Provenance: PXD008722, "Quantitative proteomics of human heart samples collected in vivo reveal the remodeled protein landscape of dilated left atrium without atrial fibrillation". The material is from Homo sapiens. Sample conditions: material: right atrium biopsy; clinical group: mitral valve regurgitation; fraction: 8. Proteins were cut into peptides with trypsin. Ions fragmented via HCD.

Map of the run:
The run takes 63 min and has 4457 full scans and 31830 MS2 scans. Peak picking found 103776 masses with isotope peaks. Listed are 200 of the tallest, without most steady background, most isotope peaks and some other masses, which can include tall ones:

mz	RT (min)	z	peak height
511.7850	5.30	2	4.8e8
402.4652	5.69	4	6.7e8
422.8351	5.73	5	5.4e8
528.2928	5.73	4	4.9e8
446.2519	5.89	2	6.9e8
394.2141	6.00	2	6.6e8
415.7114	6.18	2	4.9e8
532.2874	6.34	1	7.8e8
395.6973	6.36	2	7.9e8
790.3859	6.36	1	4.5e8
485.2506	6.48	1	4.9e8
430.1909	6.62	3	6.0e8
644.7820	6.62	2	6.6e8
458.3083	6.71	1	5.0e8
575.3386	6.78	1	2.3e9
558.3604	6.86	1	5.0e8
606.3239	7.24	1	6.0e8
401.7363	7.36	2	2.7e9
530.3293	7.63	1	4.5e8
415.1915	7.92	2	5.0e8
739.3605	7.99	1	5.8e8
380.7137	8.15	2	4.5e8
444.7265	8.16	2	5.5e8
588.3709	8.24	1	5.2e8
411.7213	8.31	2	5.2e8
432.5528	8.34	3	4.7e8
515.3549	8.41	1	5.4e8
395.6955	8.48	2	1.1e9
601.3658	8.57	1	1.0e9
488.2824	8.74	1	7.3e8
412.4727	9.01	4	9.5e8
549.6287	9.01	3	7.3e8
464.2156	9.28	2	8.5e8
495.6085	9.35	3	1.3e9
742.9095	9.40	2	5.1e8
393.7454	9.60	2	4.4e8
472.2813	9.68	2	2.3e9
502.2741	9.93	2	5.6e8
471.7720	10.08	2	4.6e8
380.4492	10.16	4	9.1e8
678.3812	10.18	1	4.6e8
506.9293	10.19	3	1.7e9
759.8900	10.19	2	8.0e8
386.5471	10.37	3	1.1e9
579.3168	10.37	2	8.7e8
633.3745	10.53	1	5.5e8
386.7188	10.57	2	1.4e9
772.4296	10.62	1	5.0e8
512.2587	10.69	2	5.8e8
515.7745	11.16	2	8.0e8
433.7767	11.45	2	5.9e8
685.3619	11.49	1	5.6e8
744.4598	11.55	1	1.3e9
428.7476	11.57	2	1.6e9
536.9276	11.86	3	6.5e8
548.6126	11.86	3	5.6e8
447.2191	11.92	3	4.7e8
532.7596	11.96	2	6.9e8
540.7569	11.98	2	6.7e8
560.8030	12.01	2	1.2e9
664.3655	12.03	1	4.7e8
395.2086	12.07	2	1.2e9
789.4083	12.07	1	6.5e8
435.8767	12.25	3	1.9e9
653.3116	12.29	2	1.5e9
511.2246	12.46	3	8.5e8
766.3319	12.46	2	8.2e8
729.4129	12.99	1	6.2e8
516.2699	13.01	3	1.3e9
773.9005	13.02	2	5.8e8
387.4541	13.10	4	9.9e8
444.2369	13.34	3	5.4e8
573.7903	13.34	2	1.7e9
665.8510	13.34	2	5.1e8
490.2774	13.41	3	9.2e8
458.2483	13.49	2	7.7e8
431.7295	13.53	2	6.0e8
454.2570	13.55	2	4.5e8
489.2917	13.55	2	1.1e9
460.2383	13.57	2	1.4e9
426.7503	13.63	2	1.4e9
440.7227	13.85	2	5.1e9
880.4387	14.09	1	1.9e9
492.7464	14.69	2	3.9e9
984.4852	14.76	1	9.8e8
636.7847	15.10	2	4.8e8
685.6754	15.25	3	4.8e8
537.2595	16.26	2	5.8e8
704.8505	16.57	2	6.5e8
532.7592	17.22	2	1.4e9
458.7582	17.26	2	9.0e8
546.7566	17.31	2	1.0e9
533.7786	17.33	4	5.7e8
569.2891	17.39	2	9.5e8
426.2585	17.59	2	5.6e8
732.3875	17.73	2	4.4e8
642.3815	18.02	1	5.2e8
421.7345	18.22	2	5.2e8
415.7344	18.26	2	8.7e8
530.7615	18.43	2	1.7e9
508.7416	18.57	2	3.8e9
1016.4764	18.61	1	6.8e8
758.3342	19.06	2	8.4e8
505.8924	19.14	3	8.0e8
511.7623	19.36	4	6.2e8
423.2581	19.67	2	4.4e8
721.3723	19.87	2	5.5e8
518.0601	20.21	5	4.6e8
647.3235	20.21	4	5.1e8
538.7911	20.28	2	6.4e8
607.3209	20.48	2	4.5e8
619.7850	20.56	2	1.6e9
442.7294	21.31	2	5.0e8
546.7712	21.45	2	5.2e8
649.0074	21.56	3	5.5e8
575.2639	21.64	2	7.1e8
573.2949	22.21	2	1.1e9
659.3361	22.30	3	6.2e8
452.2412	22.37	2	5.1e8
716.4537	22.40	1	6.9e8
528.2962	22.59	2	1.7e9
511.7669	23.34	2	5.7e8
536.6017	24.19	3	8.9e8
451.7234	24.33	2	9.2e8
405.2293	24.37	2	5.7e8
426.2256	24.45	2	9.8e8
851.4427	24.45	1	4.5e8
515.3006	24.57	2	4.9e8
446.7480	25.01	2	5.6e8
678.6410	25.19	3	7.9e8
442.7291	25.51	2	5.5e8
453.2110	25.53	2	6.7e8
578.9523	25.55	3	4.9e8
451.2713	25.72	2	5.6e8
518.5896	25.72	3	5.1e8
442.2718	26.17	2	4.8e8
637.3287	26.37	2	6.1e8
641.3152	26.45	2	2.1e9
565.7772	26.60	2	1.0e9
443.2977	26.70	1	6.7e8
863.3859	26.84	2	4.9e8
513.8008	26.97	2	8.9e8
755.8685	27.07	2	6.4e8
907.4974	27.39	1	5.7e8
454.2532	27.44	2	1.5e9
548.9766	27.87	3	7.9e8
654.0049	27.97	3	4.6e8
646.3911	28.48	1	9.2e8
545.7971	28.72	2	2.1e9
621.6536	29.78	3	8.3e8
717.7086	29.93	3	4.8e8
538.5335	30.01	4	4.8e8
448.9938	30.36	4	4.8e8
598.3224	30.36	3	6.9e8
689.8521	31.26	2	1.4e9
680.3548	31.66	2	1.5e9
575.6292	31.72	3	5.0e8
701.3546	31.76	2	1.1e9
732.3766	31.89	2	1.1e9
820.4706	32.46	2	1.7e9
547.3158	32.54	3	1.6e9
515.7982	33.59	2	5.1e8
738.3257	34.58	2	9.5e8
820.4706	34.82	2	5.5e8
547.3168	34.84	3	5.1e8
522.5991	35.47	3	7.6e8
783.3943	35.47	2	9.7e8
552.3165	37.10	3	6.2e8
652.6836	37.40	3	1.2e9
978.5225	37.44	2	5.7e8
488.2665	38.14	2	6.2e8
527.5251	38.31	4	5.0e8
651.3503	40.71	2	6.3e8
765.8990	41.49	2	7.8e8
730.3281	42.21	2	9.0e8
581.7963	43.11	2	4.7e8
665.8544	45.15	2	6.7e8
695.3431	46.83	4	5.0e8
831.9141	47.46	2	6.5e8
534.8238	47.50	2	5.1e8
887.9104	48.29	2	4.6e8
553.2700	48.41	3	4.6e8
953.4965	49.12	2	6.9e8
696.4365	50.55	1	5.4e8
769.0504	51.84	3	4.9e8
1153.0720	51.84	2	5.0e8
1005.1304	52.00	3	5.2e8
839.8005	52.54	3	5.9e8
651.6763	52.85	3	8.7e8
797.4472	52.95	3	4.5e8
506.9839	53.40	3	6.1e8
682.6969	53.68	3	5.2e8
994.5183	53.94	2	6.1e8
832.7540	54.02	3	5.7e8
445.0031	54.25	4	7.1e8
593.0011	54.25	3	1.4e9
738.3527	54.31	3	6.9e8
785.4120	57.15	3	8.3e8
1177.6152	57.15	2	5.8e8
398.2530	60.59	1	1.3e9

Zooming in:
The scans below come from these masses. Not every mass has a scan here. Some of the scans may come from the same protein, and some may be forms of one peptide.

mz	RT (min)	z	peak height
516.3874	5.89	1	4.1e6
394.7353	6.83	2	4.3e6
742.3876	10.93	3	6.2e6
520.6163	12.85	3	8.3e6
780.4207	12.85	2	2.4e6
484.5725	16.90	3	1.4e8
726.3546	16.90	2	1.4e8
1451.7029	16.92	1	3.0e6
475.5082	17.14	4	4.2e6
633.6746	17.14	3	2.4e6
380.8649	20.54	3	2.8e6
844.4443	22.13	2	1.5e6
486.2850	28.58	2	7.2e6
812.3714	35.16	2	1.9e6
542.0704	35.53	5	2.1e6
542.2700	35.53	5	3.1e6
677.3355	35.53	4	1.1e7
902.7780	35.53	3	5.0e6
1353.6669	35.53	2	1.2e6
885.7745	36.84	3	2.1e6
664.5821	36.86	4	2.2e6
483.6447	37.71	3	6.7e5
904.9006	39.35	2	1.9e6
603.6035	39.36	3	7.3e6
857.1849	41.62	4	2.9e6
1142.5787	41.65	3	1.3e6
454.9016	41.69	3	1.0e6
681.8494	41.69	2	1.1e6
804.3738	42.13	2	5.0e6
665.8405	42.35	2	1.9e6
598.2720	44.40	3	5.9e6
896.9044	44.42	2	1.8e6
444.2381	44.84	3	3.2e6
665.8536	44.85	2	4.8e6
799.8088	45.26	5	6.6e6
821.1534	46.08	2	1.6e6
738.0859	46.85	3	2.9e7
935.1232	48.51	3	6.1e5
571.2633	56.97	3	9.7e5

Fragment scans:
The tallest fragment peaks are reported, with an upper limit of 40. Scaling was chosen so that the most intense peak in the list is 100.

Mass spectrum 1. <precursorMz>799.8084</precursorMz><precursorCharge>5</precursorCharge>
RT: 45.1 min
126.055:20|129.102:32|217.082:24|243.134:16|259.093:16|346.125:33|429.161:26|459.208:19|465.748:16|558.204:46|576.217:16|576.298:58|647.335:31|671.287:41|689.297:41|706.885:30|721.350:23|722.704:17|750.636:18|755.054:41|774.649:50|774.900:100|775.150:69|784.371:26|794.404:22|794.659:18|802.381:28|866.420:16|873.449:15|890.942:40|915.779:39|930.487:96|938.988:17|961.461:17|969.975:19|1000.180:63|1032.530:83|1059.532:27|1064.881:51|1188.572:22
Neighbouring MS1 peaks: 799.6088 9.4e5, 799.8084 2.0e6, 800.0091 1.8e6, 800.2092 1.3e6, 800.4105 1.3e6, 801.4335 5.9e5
Marked peaks: y1-H2O 129.10, int SE 217.08, int EL 243.13, int EE 259.09, int SEE 346.13, b4-H2O 429.16, int SEEL 459.21, y10(2+) 465.75, b5-H2O 558.20, b5 576.22, y6 576.30, y7 647.34, b6-H2O 671.29, b6 689.30, b7-H2O 784.37, b7 802.38, y17(2+) 890.94, y10 930.49, y19-NH3(2+) 961.46, y19(2+) 969.98, y29(3+) 1000.18, y30(3+) 1032.53, y11 1059.53, y31(3+) 1064.88, y12 1188.57
Peptide: ETSEELLPPPVQTQIKGHASAPYFGKEEPSVAPSSTGK with an M+1 precursor
Estimated probability: 0.90

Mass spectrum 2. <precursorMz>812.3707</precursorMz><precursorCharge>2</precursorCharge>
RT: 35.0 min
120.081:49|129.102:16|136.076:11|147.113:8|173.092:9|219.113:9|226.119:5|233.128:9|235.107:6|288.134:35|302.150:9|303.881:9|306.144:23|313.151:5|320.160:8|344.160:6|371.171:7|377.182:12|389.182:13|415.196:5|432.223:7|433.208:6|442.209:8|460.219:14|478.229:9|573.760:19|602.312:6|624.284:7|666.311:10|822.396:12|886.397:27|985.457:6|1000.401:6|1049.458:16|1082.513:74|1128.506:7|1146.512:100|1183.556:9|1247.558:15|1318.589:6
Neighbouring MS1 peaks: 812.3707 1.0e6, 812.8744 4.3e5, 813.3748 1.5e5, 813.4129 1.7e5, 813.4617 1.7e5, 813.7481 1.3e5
Marked peaks: F immonium 120.08, y1-H2O 129.10, Y immonium 136.08, y1 147.11, int AT 173.09, int FA 219.11, int SF 235.11, b3-H2O 288.13, int FAT-H2O 302.15, b3 306.14, int FAT 320.16, b4 377.18, y7(2+) 415.20, int ATPY 433.21, b5-H2O 460.22, b5 478.23, y10(2+) 573.76, y6-CH4SO 602.31, y11(2+) 624.28, y6 666.31, y8-CH4SO 822.40, y8 886.40, y9-CH4SO 985.46, y9 1049.46, y10-CH4SO 1082.51, y10-H2O 1128.51, y10 1146.51, y11-CH4SO 1183.56, y11 1247.56, y12 1318.59
Peptide: ASFATPYGYAM[Oxidation]ETAK
Estimated probability: 0.99

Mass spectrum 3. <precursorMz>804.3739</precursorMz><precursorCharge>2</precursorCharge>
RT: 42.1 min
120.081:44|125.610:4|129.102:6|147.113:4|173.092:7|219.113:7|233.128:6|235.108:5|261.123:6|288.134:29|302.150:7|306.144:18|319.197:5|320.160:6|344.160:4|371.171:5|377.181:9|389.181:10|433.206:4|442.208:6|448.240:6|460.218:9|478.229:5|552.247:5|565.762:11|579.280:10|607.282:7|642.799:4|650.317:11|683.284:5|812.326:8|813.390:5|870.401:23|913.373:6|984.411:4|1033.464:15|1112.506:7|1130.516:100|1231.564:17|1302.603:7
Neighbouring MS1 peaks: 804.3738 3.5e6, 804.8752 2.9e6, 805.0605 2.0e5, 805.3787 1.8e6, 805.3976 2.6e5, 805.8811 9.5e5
Compared with scan 2, this peptide measures about 15.99 Da lighter. Recurring here: scan 2's b3, b4, b5 and y1. Moved by the same mass, divided by the ion's charge: that scan's y6 to 650.32, y8 to 870.40, y9 to 1033.46, y10 to 1130.52, y10(2+) to 565.76.
Marked peaks: F immonium 120.08, y1-H2O 129.10, y1 147.11, int AT 173.09, int FA 219.11, int PY-CO 233.13, int SF 235.11, int PY 261.12, b3-H2O 288.13, int FAT-H2O 302.15, b3 306.14, y3 319.20, int FAT 320.16, b4 377.18, int ATPY 433.21, y4 448.24, b5-H2O 460.22, b5 478.23, int PYGYA 552.25, y10(2+) 565.76, y5 579.28, y11-H2O(2+) 607.28, y12-H2O(2+) 642.80, y6 650.32, int PYGYAM 683.28, y8 870.40, y9 1033.46, y10-H2O 1112.51, y10 1130.52, y11 1231.56, y12 1302.60
Peptide: ASFATPYGYAMETAK
Estimated probability: 0.99

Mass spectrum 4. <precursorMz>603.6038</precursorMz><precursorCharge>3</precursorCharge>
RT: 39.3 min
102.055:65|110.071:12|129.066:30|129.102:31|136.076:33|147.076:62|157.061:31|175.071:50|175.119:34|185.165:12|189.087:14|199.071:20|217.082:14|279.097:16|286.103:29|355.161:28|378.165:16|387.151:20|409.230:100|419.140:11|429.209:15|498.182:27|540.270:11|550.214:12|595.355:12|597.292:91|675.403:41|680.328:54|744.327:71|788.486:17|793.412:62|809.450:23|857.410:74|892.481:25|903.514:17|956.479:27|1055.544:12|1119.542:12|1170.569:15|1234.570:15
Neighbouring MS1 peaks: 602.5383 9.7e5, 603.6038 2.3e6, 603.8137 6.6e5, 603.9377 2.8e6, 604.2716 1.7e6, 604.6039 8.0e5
Marked peaks: E immonium 102.06, H immonium 110.07, Y immonium 136.08, a2 147.08, b2-H2O 157.06, b2 175.07, y1 175.12, int SE-CO 189.09, int SE-H2O 199.07, int SE 217.08, int DY 279.10, b3-H2O 286.10, int VDY 378.17, int N[Deamidated]GVD 387.15, y3 409.23, b4 419.14, y7(2+) 429.21, y4 540.27, y5 597.29, y6-CH4SO 680.33, y6 744.33, y7-CH4SO 793.41, y7 857.41, y8-CH4SO 892.48, y8 956.48, y9-CH4SO 1055.54, y9 1119.54, y10-CH4SO 1170.57, y10 1234.57
Peptide: SSEN[Deamidated]GVDYVIM[Oxidation]GMPHR
Estimated probability: 0.98

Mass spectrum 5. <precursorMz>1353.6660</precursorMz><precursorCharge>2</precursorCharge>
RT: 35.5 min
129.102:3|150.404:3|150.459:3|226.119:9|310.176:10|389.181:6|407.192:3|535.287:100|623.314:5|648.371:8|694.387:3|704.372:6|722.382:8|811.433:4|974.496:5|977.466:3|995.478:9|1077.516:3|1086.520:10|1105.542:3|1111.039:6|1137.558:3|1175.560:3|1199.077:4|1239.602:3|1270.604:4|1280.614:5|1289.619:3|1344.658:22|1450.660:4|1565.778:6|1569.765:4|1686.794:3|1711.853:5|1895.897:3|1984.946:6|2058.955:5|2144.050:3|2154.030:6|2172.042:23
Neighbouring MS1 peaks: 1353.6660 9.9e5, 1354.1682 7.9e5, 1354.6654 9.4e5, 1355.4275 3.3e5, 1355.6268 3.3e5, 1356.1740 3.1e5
Marked peaks: y1-H2O 129.10, int PQ 226.12, y2 310.18, int PQY 389.18, y4 535.29, b5 623.31, y5 648.37, a6 694.39, b6-H2O 704.37, b6 722.38, y6 811.43, y7 974.50, b9-H2O 977.47, b9 995.48, b18-H2O(2+) 1077.52, b18(2+) 1086.52, y18(2+) 1111.04, y8 1137.56, y19(2+) 1175.56, b20(2+) 1199.08, y20(2+) 1239.60, b11 1270.60, b21(2+) 1280.61, precursor-H2O(2+) 1344.66, b14 1569.77, y13 1711.85, b16 1895.90, y16 1984.95, b17 2058.96, a18 2144.05, b18-H2O 2154.03, b18 2172.04
Peptide: EVKEHVGTDQFGNKYYYIPQYK
Estimated probability: 0.99

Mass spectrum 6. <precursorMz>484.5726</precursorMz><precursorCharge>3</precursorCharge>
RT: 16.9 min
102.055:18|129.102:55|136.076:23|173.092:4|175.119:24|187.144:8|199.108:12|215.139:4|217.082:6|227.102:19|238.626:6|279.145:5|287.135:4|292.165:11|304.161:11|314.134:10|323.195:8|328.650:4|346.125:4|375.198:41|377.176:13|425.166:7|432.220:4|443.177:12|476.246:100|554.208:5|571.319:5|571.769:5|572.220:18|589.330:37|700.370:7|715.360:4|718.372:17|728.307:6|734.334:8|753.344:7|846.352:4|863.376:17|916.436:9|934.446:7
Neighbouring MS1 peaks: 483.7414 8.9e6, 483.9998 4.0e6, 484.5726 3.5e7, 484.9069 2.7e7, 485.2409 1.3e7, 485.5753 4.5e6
Marked peaks: E immonium 102.06, Y immonium 136.08, int TA 173.09, y1 175.12, int LT-CO 187.14, int PE-CO 199.11, int LT 215.14, int ES 217.08, int PE 227.10, y4(2+) 238.63, y2-NH3 287.14, b2 292.17, y2 304.16, int PES 314.13, int ESE 346.13, y3 375.20, int PESE 443.18, y4 476.25, y5-H2O 571.32, y10-H2O(2+) 571.77, int PESEE 572.22, y5 589.33, y6 718.37, b6 734.33, b7-NH3 846.35, b7 863.38, y8-H2O 916.44, y8 934.45
Peptide: YKPESEELTAER
Estimated probability: 0.95

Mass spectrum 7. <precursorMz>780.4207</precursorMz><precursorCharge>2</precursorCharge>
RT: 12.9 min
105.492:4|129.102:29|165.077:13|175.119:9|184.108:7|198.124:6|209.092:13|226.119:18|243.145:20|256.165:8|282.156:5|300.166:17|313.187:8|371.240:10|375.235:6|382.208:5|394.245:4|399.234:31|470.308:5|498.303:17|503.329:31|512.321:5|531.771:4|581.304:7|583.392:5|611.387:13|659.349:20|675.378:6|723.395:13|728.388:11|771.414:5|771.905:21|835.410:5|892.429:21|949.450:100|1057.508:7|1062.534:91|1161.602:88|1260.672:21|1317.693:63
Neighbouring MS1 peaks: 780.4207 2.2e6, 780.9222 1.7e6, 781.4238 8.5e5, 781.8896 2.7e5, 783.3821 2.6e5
Marked peaks: y1 175.12, b2-NH3 226.12, b2 243.15, int GVV 256.17, b3-H2O 282.16, b3 300.17, a4 371.24, y3 375.24, b4-NH3 382.21, b4 399.23, a5 470.31, b5 498.30, y4 503.33, y10(2+) 531.77, y11(2+) 581.30, a6 583.39, b6 611.39, y13(2+) 659.35, y6 675.38, y14(2+) 723.40, precursor-H2O(2+) 771.41, precursor-NH3(2+) 771.91, y7 835.41, y8 892.43, y9 949.45, b11 1057.51, y10 1062.53, y11 1161.60, y12 1260.67, y13 1317.69
Peptide: NKGVVLGGC[Carbamidomethyl]GDKSIR
Estimated probability: 0.99

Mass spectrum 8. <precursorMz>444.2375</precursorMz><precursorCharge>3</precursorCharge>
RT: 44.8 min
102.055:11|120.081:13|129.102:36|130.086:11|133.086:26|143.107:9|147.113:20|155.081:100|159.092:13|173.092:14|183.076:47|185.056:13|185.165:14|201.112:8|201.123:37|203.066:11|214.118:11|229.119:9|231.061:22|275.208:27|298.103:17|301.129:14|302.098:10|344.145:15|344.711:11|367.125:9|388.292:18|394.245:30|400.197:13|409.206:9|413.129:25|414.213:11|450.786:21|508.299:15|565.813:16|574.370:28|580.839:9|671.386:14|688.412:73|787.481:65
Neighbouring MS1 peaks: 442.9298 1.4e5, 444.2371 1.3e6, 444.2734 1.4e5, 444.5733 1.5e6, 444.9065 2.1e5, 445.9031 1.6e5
Marked peaks: a1 102.06, y1-H2O 129.10, y1-NH3 130.09, y1 147.11, W immonium 159.09, a2 173.09, b2-H2O 183.08, int DI-CO 201.12, int DD-CO 203.07, int VN 214.12, int DI 229.12, int DD 231.06, y2 275.21, b3-H2O 298.10, int NW 301.13, int ADD 302.10, int DDI 344.15, y5(2+) 344.71, y3 388.29, y6(2+) 394.25, int VNW 400.20, b4-H2O 413.13, int NWL 414.21, y7(2+) 450.79, y8(2+) 508.30, y9(2+) 565.81, y4 574.37, y5-NH3 671.39, y5 688.41, y6 787.48
Peptide: EADDIVNWLKK
Estimated probability: 0.99

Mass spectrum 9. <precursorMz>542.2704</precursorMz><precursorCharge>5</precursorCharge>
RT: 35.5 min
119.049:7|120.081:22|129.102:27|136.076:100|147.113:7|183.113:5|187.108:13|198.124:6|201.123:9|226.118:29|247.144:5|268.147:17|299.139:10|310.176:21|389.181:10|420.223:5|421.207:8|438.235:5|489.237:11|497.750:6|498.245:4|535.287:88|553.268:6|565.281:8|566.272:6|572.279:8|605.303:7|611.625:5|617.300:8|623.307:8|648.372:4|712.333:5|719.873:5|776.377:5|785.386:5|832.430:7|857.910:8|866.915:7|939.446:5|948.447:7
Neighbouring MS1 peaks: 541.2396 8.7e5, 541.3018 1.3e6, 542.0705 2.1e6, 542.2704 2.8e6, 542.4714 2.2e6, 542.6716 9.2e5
Marked peaks: F immonium 120.08, y1-H2O 129.10, Y immonium 136.08, y1 147.11, int PQ-CO 198.12, a2 201.12, int PQ 226.12, y4(2+) 268.15, y2 310.18, int PQY 389.18, y3-H2O 420.22, y3-NH3 421.21, y3 438.24, b9-H2O(2+) 489.24, b9(2+) 498.25, y4 535.29, b10-H2O(2+) 553.27, b5-H2O 605.30, y5 648.37, b13-H2O(2+) 712.33, b14-H2O(2+) 776.38, b14(2+) 785.39, b15-H2O(2+) 857.91, b15(2+) 866.92, b16-H2O(2+) 939.45, b16(2+) 948.45
Peptide: EVKEHVGTDQFGNKYYYIPQYK with an M+1 precursor
Estimated probability: 0.90

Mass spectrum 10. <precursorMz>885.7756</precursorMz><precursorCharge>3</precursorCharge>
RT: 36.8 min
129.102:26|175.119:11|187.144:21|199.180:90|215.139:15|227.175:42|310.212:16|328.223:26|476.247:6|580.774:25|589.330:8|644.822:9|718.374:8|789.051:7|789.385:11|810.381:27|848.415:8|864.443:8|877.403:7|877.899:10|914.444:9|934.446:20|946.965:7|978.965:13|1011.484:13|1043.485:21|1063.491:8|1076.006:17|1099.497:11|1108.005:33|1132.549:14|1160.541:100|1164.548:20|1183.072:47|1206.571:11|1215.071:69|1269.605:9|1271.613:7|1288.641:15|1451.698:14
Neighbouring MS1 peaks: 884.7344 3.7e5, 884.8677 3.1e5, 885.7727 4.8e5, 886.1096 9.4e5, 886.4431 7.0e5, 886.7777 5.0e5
Relative to scan 6, the neutral mass is about 1203.61 Da heavier. The peaks in common include scan 6's y1, y4, y5, y6 and y8.
Marked peaks: y1 175.12, int IT-CO 187.14, a2 199.18, int IT 215.14, b2 227.18, b3-H2O 310.21, b3 328.22, y4 476.25, y10(2+) 580.77, y5 589.33, y11(2+) 644.82, y6 718.37, y20(3+) 810.38, precursor-CH4SO(3+) 864.44, y15(2+) 914.44, y8 934.45, y16-CH4SO(2+) 946.97, y16(2+) 978.97, y17-CH4SO(2+) 1011.48, y17(2+) 1043.49, y9 1063.49, y18-CH4SO(2+) 1076.01, y18-NH3(2+) 1099.50, y18(2+) 1108.01, b19-NH3(2+) 1132.55, y10 1160.54, y19(2+) 1164.55, y20-CH4SO(2+) 1183.07, y20(2+) 1215.07, y21(2+) 1271.61, y11 1288.64, y12 1451.70
Peptide: LITLEEEM[Oxidation]TKYKPESEELTAER
Estimated probability: 0.99

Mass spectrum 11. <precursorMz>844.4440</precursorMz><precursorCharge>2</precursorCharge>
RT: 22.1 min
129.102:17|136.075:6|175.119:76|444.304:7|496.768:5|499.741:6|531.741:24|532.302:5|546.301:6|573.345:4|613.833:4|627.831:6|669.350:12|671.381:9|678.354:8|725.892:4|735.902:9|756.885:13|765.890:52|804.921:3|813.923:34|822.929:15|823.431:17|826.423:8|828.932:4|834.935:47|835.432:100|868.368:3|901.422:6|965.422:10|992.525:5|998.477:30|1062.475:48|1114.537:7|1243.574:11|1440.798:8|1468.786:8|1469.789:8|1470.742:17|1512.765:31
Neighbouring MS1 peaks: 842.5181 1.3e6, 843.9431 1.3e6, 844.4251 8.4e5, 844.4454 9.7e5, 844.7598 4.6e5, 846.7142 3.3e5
Marked peaks: y1 175.12, y3 444.30, y4 573.35, y11(2+) 671.38, y12(2+) 735.90, b13(2+) 756.89, precursor-H2O(2+) 834.94, precursor-NH3(2+) 835.43, b10 1114.54, b11 1243.57, b13 1512.77
Peptide: SEESVSRLPEEIRR with an M+1 precursor
Estimated probability: 0.80

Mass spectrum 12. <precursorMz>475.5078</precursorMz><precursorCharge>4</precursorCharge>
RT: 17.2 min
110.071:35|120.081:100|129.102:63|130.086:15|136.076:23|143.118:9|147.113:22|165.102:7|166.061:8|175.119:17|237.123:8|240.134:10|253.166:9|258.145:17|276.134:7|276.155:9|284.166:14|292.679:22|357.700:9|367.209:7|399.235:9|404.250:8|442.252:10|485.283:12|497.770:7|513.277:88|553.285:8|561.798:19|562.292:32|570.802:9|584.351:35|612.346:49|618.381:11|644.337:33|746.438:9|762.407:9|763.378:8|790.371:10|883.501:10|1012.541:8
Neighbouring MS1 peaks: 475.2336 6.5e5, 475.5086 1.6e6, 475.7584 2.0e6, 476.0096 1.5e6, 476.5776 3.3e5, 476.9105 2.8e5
Marked peaks: H immonium 110.07, F immonium 120.08, y1-H2O 129.10, y1-NH3 130.09, y1 147.11, b2-NH3 253.17, y2-H2O 258.15, int FQ 276.13, y2 276.16, b3 399.24, y3 404.25, y7(2+) 442.25, a4 485.28, y8-H2O(2+) 497.77, b4 513.28, y9-H2O(2+) 561.80, y9-NH3(2+) 562.29, y9(2+) 570.80, a5 584.35, b5 612.35, y5 618.38, y10(2+) 644.34, y6 746.44, y7 883.50, y8 1012.54
Peptide: LRENVFQEHQTLKEK
Estimated probability: 0.99

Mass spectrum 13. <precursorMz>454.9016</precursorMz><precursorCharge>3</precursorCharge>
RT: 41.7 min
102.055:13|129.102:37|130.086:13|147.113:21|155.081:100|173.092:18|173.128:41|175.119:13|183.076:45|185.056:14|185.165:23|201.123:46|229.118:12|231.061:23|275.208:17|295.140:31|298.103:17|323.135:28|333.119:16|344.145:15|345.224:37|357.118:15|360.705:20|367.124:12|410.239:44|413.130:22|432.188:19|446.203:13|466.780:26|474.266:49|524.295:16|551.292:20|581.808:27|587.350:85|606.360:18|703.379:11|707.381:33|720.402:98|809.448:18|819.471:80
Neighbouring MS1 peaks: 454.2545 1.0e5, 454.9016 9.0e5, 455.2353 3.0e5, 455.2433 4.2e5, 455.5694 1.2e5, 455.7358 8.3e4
Compared with scan 8, this peptide measures about 31.99 Da heavier. The peaks in common include that scan's y1 and y2. Moved by the same mass, divided by the ion's charge: scan 8's y4 to 606.36, y5 to 720.40, y5(2+) to 360.71, y6 to 819.47, y6(2+) to 410.24.
Marked peaks: a1 102.06, y1-H2O 129.10, y1-NH3 130.09, y1 147.11, a2 173.09, b2-H2O 183.08, int DI-CO 201.12, int DI 229.12, int DD 231.06, y2 275.21, b3-H2O 298.10, int NW[Dioxidation] 333.12, int DDI 344.15, y5(2+) 360.71, y6(2+) 410.24, b4-H2O 413.13, int VNW[Dioxidation] 432.19, int NW[Dioxidation]L 446.20, y7(2+) 466.78, y8(2+) 524.30, y9(2+) 581.81, y4 606.36, y5-NH3 703.38, y5 720.40, y6 819.47
Peptide: EADDIVNW[Dioxidation]LKK
Estimated probability: 0.90

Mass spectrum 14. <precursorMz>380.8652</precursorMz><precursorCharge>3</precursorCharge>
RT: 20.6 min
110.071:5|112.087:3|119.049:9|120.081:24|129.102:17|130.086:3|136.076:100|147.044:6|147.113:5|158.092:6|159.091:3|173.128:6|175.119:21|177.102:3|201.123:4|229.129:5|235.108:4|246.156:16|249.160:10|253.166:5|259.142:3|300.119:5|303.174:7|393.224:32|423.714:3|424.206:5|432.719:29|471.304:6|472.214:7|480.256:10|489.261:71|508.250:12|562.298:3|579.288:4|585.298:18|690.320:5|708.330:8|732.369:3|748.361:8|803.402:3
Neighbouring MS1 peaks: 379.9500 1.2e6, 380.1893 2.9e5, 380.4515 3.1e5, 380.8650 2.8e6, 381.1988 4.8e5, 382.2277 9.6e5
Marked peaks: R-NH3 immonium 112.09, F immonium 120.08, Y immonium 136.08, y1-NH3 158.09, y1 175.12, y2-NH3 229.13, y2 246.16, a2 249.16, b2-H2O 259.14, y3 393.22, y7-H2O(2+) 423.71, y7-NH3(2+) 424.21, y7(2+) 432.72, int READ 472.21, y8-H2O(2+) 480.26, y8(2+) 489.26, y4 508.25, b4 562.30, y5 579.29, y6-H2O 690.32, y6 708.33, b6 748.36
Peptide: YLREADFAR
Estimated probability: 0.99

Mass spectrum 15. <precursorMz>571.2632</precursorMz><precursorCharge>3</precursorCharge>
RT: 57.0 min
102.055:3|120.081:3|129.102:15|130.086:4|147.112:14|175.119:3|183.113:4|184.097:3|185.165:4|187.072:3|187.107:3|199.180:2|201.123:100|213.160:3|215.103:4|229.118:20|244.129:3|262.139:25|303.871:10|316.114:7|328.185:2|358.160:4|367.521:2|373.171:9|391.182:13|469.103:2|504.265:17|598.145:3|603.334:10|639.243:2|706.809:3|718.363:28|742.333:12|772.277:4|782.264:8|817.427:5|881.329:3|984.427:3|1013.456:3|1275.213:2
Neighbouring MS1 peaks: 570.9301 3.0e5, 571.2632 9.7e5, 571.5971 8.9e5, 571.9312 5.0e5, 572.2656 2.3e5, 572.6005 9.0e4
Marked peaks: no ion series assigned
Peptide: unassigned

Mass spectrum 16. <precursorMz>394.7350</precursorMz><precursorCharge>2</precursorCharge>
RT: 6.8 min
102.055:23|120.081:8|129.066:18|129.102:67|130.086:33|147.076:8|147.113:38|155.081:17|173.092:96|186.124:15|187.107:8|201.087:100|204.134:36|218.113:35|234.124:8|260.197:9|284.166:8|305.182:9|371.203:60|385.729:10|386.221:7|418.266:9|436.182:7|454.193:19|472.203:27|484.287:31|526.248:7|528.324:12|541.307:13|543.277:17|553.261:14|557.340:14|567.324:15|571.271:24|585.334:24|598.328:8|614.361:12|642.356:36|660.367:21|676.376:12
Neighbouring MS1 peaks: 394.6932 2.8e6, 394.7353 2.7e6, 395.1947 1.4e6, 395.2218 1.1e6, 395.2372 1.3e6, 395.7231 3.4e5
Marked peaks: y1-H2O 129.10, y1-NH3 130.09, y1 147.11, y2-H2O 186.12, y2-NH3 187.11, y2 204.13, b5-H2O(2+) 284.17, y3 305.18, b3 371.20, precursor-H2O(2+) 385.73, precursor-NH3(2+) 386.22, y4 418.27, b4 484.29, a5 557.34, b5-H2O 567.32, b5 585.33, a6 614.36, b6 642.36
Peptide: RVDLTGK
Estimated probability: 0.99

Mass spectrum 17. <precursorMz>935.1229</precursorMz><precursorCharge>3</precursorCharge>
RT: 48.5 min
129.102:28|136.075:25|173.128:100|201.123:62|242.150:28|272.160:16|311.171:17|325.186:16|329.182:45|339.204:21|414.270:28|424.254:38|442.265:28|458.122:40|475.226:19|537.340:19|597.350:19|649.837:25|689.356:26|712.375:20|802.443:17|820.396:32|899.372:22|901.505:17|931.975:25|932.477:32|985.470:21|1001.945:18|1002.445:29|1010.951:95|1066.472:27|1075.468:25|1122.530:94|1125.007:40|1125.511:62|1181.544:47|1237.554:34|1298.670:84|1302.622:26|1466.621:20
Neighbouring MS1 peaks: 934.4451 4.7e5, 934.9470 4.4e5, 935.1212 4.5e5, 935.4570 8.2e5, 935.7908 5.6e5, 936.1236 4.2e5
Marked peaks: y1-H2O 129.10, a2 173.13, b2 201.12, int IQ 242.15, b3 272.16, b4-H2O 311.17, b4 329.18, int PIQ 339.20, a5 414.27, b5-H2O 424.25, b5 442.27, b6-H2O 537.34, y4 597.35, y5 712.38, y8 985.47, y18-H2O(2+) 1001.95, y18-NH3(2+) 1002.45, y18(2+) 1010.95, y19-H2O(2+) 1066.47, y19(2+) 1075.47, y9 1122.53, y20(2+) 1125.01, y20(2+) 13C 1125.51, y21(2+) 1181.54, y10 1237.55, y13 1466.62
Peptide: TVAGIIVEPIQSEGGDN[Deamidated]HASDDFFRK
Estimated probability: 0.98

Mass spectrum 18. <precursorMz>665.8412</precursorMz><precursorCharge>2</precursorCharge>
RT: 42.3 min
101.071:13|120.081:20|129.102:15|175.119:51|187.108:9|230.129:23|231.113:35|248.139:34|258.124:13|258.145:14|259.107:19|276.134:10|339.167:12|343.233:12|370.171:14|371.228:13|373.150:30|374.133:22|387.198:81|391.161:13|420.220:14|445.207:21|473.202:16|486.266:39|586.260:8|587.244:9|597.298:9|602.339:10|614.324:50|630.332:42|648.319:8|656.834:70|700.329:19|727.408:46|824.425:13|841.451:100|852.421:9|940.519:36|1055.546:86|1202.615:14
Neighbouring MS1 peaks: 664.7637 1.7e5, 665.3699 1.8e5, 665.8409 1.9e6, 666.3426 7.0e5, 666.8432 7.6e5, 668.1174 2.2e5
Marked peaks: a1 101.07, F immonium 120.08, y1 175.12, a2 248.14, b2-H2O 258.12, b2-NH3 259.11, b2 276.13, y3-NH3 370.17, b3-H2O 373.15, b3-NH3 374.13, y3 387.20, b3 391.16, b4-NH3 473.20, y4 486.27, b5-H2O 586.26, b5-NH3 587.24, y5-NH3 597.30, y5 614.32, precursor-H2O(2+) 656.83, b6-NH3 700.33, y6 727.41, y7-NH3 824.43, y7 841.45, y8 940.52, y9 1055.55, y10 1202.62
Peptide: QFDVNLQVPDR
Estimated probability: 0.99

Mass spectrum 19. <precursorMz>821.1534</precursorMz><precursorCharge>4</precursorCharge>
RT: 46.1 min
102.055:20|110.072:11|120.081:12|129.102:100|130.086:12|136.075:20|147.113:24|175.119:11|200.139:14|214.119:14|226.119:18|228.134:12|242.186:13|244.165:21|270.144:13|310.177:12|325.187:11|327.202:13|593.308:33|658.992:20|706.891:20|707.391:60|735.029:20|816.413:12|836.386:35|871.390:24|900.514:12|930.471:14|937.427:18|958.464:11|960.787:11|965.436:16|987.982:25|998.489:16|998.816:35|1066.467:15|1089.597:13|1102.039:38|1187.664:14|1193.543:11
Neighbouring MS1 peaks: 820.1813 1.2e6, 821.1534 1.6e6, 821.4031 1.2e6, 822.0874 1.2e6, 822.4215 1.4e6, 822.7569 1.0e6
Marked peaks: E immonium 102.06, H immonium 110.07, y1-H2O 129.10, y1-NH3 130.09, Y immonium 136.08, y1 147.11, int IN-CO 200.14, int IN 228.13, b3-H2O 270.14, y2 310.18, int INP 325.19, y4 593.31, b17(3+) 658.99, b19(3+) 735.03, y6 836.39, b16(2+) 930.47, y23(3+) 960.79, y7 965.44, b17(2+) 987.98, y24(3+) 998.49, y24(3+) 13C 998.82, b19(2+) 1102.04, y9 1193.54
Peptide: SSILQHERPTDRINPDDIDLENEPWYK with an M+1 precursor
Estimated probability: 0.90

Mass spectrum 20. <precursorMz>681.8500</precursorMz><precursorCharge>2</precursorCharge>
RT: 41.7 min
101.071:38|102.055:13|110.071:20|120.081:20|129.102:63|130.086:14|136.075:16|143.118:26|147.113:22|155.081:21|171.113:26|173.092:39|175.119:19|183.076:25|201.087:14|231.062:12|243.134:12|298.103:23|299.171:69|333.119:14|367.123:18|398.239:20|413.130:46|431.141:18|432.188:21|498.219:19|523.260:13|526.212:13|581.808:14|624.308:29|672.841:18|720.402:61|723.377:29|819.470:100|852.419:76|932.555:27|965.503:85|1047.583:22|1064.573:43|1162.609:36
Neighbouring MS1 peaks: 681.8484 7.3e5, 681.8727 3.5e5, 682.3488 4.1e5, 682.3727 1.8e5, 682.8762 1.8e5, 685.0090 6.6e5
Same neutral mass as scan 13, in a different charge state and at about the same time. The peaks in common include scan 13's y1, y5, y6 and y9(2+).
Marked peaks: a1 102.06, y1-H2O 129.10, y1-NH3 130.09, y1 147.11, a2 173.09, b2-H2O 183.08, b2 201.09, int DD 231.06, b3-H2O 298.10, int NW[Dioxidation] 333.12, b4-H2O 413.13, b4 431.14, int VNW[Dioxidation] 432.19, b5-H2O 526.21, y9(2+) 581.81, precursor-H2O(2+) 672.84, y5 720.40, y6 819.47, y7 932.56, y8 1047.58, y9 1162.61
Peptide: EADDIVNW[Dioxidation]LKK
Estimated probability: 0.85

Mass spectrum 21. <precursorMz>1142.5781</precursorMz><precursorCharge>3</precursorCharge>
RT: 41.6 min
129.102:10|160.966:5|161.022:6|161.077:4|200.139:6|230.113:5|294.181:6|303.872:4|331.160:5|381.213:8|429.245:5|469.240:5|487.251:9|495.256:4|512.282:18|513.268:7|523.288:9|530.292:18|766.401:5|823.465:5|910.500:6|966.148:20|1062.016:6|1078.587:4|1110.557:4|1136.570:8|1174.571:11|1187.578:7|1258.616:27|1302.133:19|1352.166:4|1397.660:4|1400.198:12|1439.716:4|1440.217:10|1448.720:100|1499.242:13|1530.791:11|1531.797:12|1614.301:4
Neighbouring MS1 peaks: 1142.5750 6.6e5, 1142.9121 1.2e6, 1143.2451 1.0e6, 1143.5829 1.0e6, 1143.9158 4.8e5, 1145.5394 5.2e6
Marked peaks: y1-H2O 129.10, b2 200.14, int TQ 230.11, y2 294.18, int TQT 331.16, y3 381.21, b4 429.25, b5-H2O 512.28, b5-NH3 513.27, y5 523.29, b5 530.29, b8 823.47, b9 910.50, y19(2+) 1062.02, b11 1078.59, precursor-H2O(3+) 1136.57, y21(2+) 1174.57, y23(2+) 1258.62, y24(2+) 1302.13, y13 1397.66, y26(2+) 1400.20, y27-H2O(2+) 1439.72, y27-NH3(2+) 1440.22, y27(2+) 1448.72, y28(2+) 1499.24
Peptide: AKTQTPPVSPAPQPTEERLPSSPVYEDAASFK
Estimated probability: 0.90

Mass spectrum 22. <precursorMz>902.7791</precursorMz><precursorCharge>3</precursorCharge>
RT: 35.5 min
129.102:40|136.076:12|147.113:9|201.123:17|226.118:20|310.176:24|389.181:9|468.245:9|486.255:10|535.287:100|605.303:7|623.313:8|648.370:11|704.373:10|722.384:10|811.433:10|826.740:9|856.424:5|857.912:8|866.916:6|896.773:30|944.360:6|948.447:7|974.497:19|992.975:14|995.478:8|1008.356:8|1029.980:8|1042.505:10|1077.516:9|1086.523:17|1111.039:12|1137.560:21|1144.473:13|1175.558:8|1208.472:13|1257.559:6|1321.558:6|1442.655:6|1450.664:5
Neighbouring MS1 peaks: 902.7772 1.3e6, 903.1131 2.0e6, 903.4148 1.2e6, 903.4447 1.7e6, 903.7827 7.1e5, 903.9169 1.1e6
Same neutral mass as scan 5, at another charge and at about the same time. Recurring here: that scan's y2, y4, y5, y6, y7, y8, y18(2+) and y19(2+).
Marked peaks: y1-H2O 129.10, Y immonium 136.08, y1 147.11, a2 201.12, int PQ 226.12, y2 310.18, int PQY 389.18, b4-H2O 468.25, b4 486.26, y4 535.29, b5-H2O 605.30, b5 623.31, y5 648.37, b6-H2O 704.37, b6 722.38, y6 811.43, y20(3+) 826.74, y13(2+) 856.42, b15-H2O(2+) 857.91, b15(2+) 866.92, precursor-H2O(3+) 896.77, b16(2+) 948.45, y7 974.50, y16(2+) 992.98, b9 995.48, b17(2+) 1029.98, y17(2+) 1042.51, b18-H2O(2+) 1077.52, b18(2+) 1086.52, y18(2+) 1111.04, y8 1137.56, y19(2+) 1175.56
Peptide: EVKEHVGTDQFGNKYYYIPQYK
Estimated probability: 0.99

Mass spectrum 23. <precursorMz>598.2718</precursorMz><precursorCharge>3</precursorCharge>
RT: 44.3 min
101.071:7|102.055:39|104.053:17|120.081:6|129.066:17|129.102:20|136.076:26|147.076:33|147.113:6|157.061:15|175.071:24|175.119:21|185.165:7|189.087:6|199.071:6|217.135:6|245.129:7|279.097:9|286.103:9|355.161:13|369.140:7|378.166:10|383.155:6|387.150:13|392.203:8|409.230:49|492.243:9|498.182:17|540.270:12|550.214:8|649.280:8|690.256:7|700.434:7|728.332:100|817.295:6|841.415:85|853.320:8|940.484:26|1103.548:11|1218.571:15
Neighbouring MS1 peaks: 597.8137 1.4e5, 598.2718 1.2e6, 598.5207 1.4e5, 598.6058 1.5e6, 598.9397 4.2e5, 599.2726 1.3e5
Compared with scan 4, this peptide measures about 16.00 Da lighter. Recurring here: scan 4's b2, y1, y3 and y4. Moved by the same mass: that scan's y6 to 728.33, y7 to 841.42, y8 to 940.48, y9 to 1103.55, y10 to 1218.57.
Marked peaks: E immonium 102.06, M immonium 104.05, Y immonium 136.08, a2 147.08, b2-H2O 157.06, b2 175.07, y1 175.12, int DY 279.10, b3-H2O 286.10, int VDY 378.17, int N[Deamidated]GVD 387.15, y3-NH3 392.20, y3 409.23, y4 540.27, b7 690.26, y6 728.33, y7 841.42, b8 853.32, y8 940.48, y9 1103.55, y10 1218.57
Peptide: SSEN[Deamidated]GVDYVIMGMPHR
Estimated probability: 0.95

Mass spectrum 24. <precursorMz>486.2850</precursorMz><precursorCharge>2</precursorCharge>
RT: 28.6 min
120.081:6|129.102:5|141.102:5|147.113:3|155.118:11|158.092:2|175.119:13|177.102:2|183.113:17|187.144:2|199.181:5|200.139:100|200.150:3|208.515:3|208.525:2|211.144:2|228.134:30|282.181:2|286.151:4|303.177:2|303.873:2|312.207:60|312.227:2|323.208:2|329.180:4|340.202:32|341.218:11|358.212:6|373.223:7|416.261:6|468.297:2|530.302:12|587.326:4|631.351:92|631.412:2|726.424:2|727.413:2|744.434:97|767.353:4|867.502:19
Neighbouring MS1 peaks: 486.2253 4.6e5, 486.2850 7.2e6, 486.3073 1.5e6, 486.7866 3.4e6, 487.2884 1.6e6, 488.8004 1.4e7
Marked peaks: y1-NH3 158.09, y1 175.12, a2 200.14, b2 228.13, y2-NH3 286.15, y2 303.18, b3-H2O 323.21, int ITN 329.18, b3 341.22, y3 416.26, y4 530.30, y5 631.35, y6-H2O 726.42, y6-NH3 727.41, y6 744.43
Peptide: NLITNLQR
Estimated probability: 0.99

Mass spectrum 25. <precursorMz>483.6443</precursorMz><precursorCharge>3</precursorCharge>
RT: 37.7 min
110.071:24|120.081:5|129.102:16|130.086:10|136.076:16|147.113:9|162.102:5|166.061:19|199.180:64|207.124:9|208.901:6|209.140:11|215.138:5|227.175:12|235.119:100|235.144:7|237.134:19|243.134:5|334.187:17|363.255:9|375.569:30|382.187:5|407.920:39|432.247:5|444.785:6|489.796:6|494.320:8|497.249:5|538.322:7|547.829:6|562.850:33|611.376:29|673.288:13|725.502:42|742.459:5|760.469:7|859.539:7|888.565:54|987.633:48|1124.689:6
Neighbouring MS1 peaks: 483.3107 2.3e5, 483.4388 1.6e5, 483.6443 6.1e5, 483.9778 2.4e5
Marked peaks: H immonium 110.07, y1-H2O 129.10, y1-NH3 130.09, Y immonium 136.08, y1 147.11, a2 199.18, int PH-CO 207.12, int HV-CO 209.14, b2 227.18, int PH 235.12, int HV 237.13, int PHV 334.19, y6(2+) 363.26, y9(3+) 375.57, y10(3+) 407.92, y7(2+) 444.79, y8(2+) 494.32, int PHVY 497.25, y9(2+) 562.85, y10(2+) 611.38, y6 725.50, y7 888.57, y8 987.63, y9 1124.69
Peptide: ILPHVYPIRLVK with an M+1 precursor
Estimated probability: 0.99

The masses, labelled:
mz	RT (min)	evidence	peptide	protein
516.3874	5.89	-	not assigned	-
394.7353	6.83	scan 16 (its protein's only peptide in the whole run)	RVDLTGK	MEAK7 (rests on one peptide)
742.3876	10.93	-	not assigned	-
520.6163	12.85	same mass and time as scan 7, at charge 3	NKGVVLGGC[Carbamidomethyl]GDKSIR	ABAT
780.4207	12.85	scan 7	NKGVVLGGC[Carbamidomethyl]GDKSIR	ABAT
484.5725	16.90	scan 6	YKPESEELTAER	P4HB
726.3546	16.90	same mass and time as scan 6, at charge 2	YKPESEELTAER	P4HB
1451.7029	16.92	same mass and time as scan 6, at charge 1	YKPESEELTAER	P4HB
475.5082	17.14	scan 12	LRENVFQEHQTLKEK	CTTN
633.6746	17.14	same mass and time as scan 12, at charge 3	LRENVFQEHQTLKEK	CTTN
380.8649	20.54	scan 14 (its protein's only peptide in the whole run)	YLREADFAR	THEM6 (rests on one peptide)
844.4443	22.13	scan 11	SEESVSRLPEEIRR with an M+1 precursor (uncertain)	CKAP4, if the peptide is right
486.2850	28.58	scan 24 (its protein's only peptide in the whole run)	NLITNLQR	COLEC12 (rests on one peptide)
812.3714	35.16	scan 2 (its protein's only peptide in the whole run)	ASFATPYGYAM[Oxidation]ETAK	ASMTL (rests on one peptide)
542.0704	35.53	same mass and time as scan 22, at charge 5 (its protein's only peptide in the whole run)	EVKEHVGTDQFGNKYYYIPQYK	NDUFAF2 (rests on one peptide)
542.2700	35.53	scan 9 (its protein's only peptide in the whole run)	EVKEHVGTDQFGNKYYYIPQYK with an M+1 precursor	NDUFAF2 (rests on one peptide)
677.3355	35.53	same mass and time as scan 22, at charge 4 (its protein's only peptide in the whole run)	EVKEHVGTDQFGNKYYYIPQYK	NDUFAF2 (rests on one peptide)
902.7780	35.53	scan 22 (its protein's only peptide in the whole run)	EVKEHVGTDQFGNKYYYIPQYK	NDUFAF2 (rests on one peptide)
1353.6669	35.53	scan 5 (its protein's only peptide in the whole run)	EVKEHVGTDQFGNKYYYIPQYK	NDUFAF2 (rests on one peptide)
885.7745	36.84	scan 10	LITLEEEM[Oxidation]TKYKPESEELTAER	P4HB
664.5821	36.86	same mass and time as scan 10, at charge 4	LITLEEEM[Oxidation]TKYKPESEELTAER	P4HB
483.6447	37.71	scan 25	ILPHVYPIRLVK with an M+1 precursor	SLC27A1
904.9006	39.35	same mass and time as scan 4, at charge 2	SSEN[Deamidated]GVDYVIM[Oxidation]GMPHR	OGDH
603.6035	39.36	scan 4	SSEN[Deamidated]GVDYVIM[Oxidation]GMPHR	OGDH
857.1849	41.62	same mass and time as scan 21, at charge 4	AKTQTPPVSPAPQPTEERLPSSPVYEDAASFK	CTTN
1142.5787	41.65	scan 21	AKTQTPPVSPAPQPTEERLPSSPVYEDAASFK	CTTN
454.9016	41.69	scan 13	EADDIVNW[Dioxidation]LKK	P4HB
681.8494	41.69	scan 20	EADDIVNW[Dioxidation]LKK	P4HB
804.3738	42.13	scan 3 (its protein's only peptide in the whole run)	ASFATPYGYAMETAK	ASMTL (rests on one peptide)
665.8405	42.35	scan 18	QFDVNLQVPDR	MIA3
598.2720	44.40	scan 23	SSEN[Deamidated]GVDYVIMGMPHR	OGDH
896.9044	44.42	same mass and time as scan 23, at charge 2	SSEN[Deamidated]GVDYVIMGMPHR	OGDH
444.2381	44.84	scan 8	EADDIVNWLKK	P4HB
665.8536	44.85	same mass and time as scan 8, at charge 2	EADDIVNWLKK	P4HB
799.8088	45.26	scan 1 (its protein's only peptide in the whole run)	ETSEELLPPPVQTQIKGHASAPYFGKEEPSVAPSSTGK with an M+1 precursor	NDUFAF2 (rests on one peptide)
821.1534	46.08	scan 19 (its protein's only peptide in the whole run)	SSILQHERPTDRINPDDIDLENEPWYK with an M+1 precursor	SORBS2 (rests on one peptide)
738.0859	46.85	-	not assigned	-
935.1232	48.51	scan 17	TVAGIIVEPIQSEGGDN[Deamidated]HASDDFFRK	ABAT
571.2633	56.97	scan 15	not assigned	-

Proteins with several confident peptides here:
- Scans 1, 5, 9 and 22: 2 peptides of NADH dehydrogenase [ubiquinone] 1 alpha subcomplex assembly factor 2 (NDUFAF2, Q8N183). These scans cover residues 18-39 and 115-152 of its 169 residues.
- Scans 6, 8, 10, 13 and 20: 3 peptides of Protein disulfide-isomerase (P4HB, P07237). These scans cover residues 121-131 and 317-338 of its 508 residues.
- Scans 7 and 17: 2 peptides of 4-aminobutyrate aminotransferase, mitochondrial (ABAT, P80404). These scans cover residues 286-311 and 459-473 of its 500 residues.
- Scans 12 and 21: 2 peptides of Src substrate cortactin (CTTN, Q14247). These scans cover residues 58-72 and 397-428 of its 550 residues.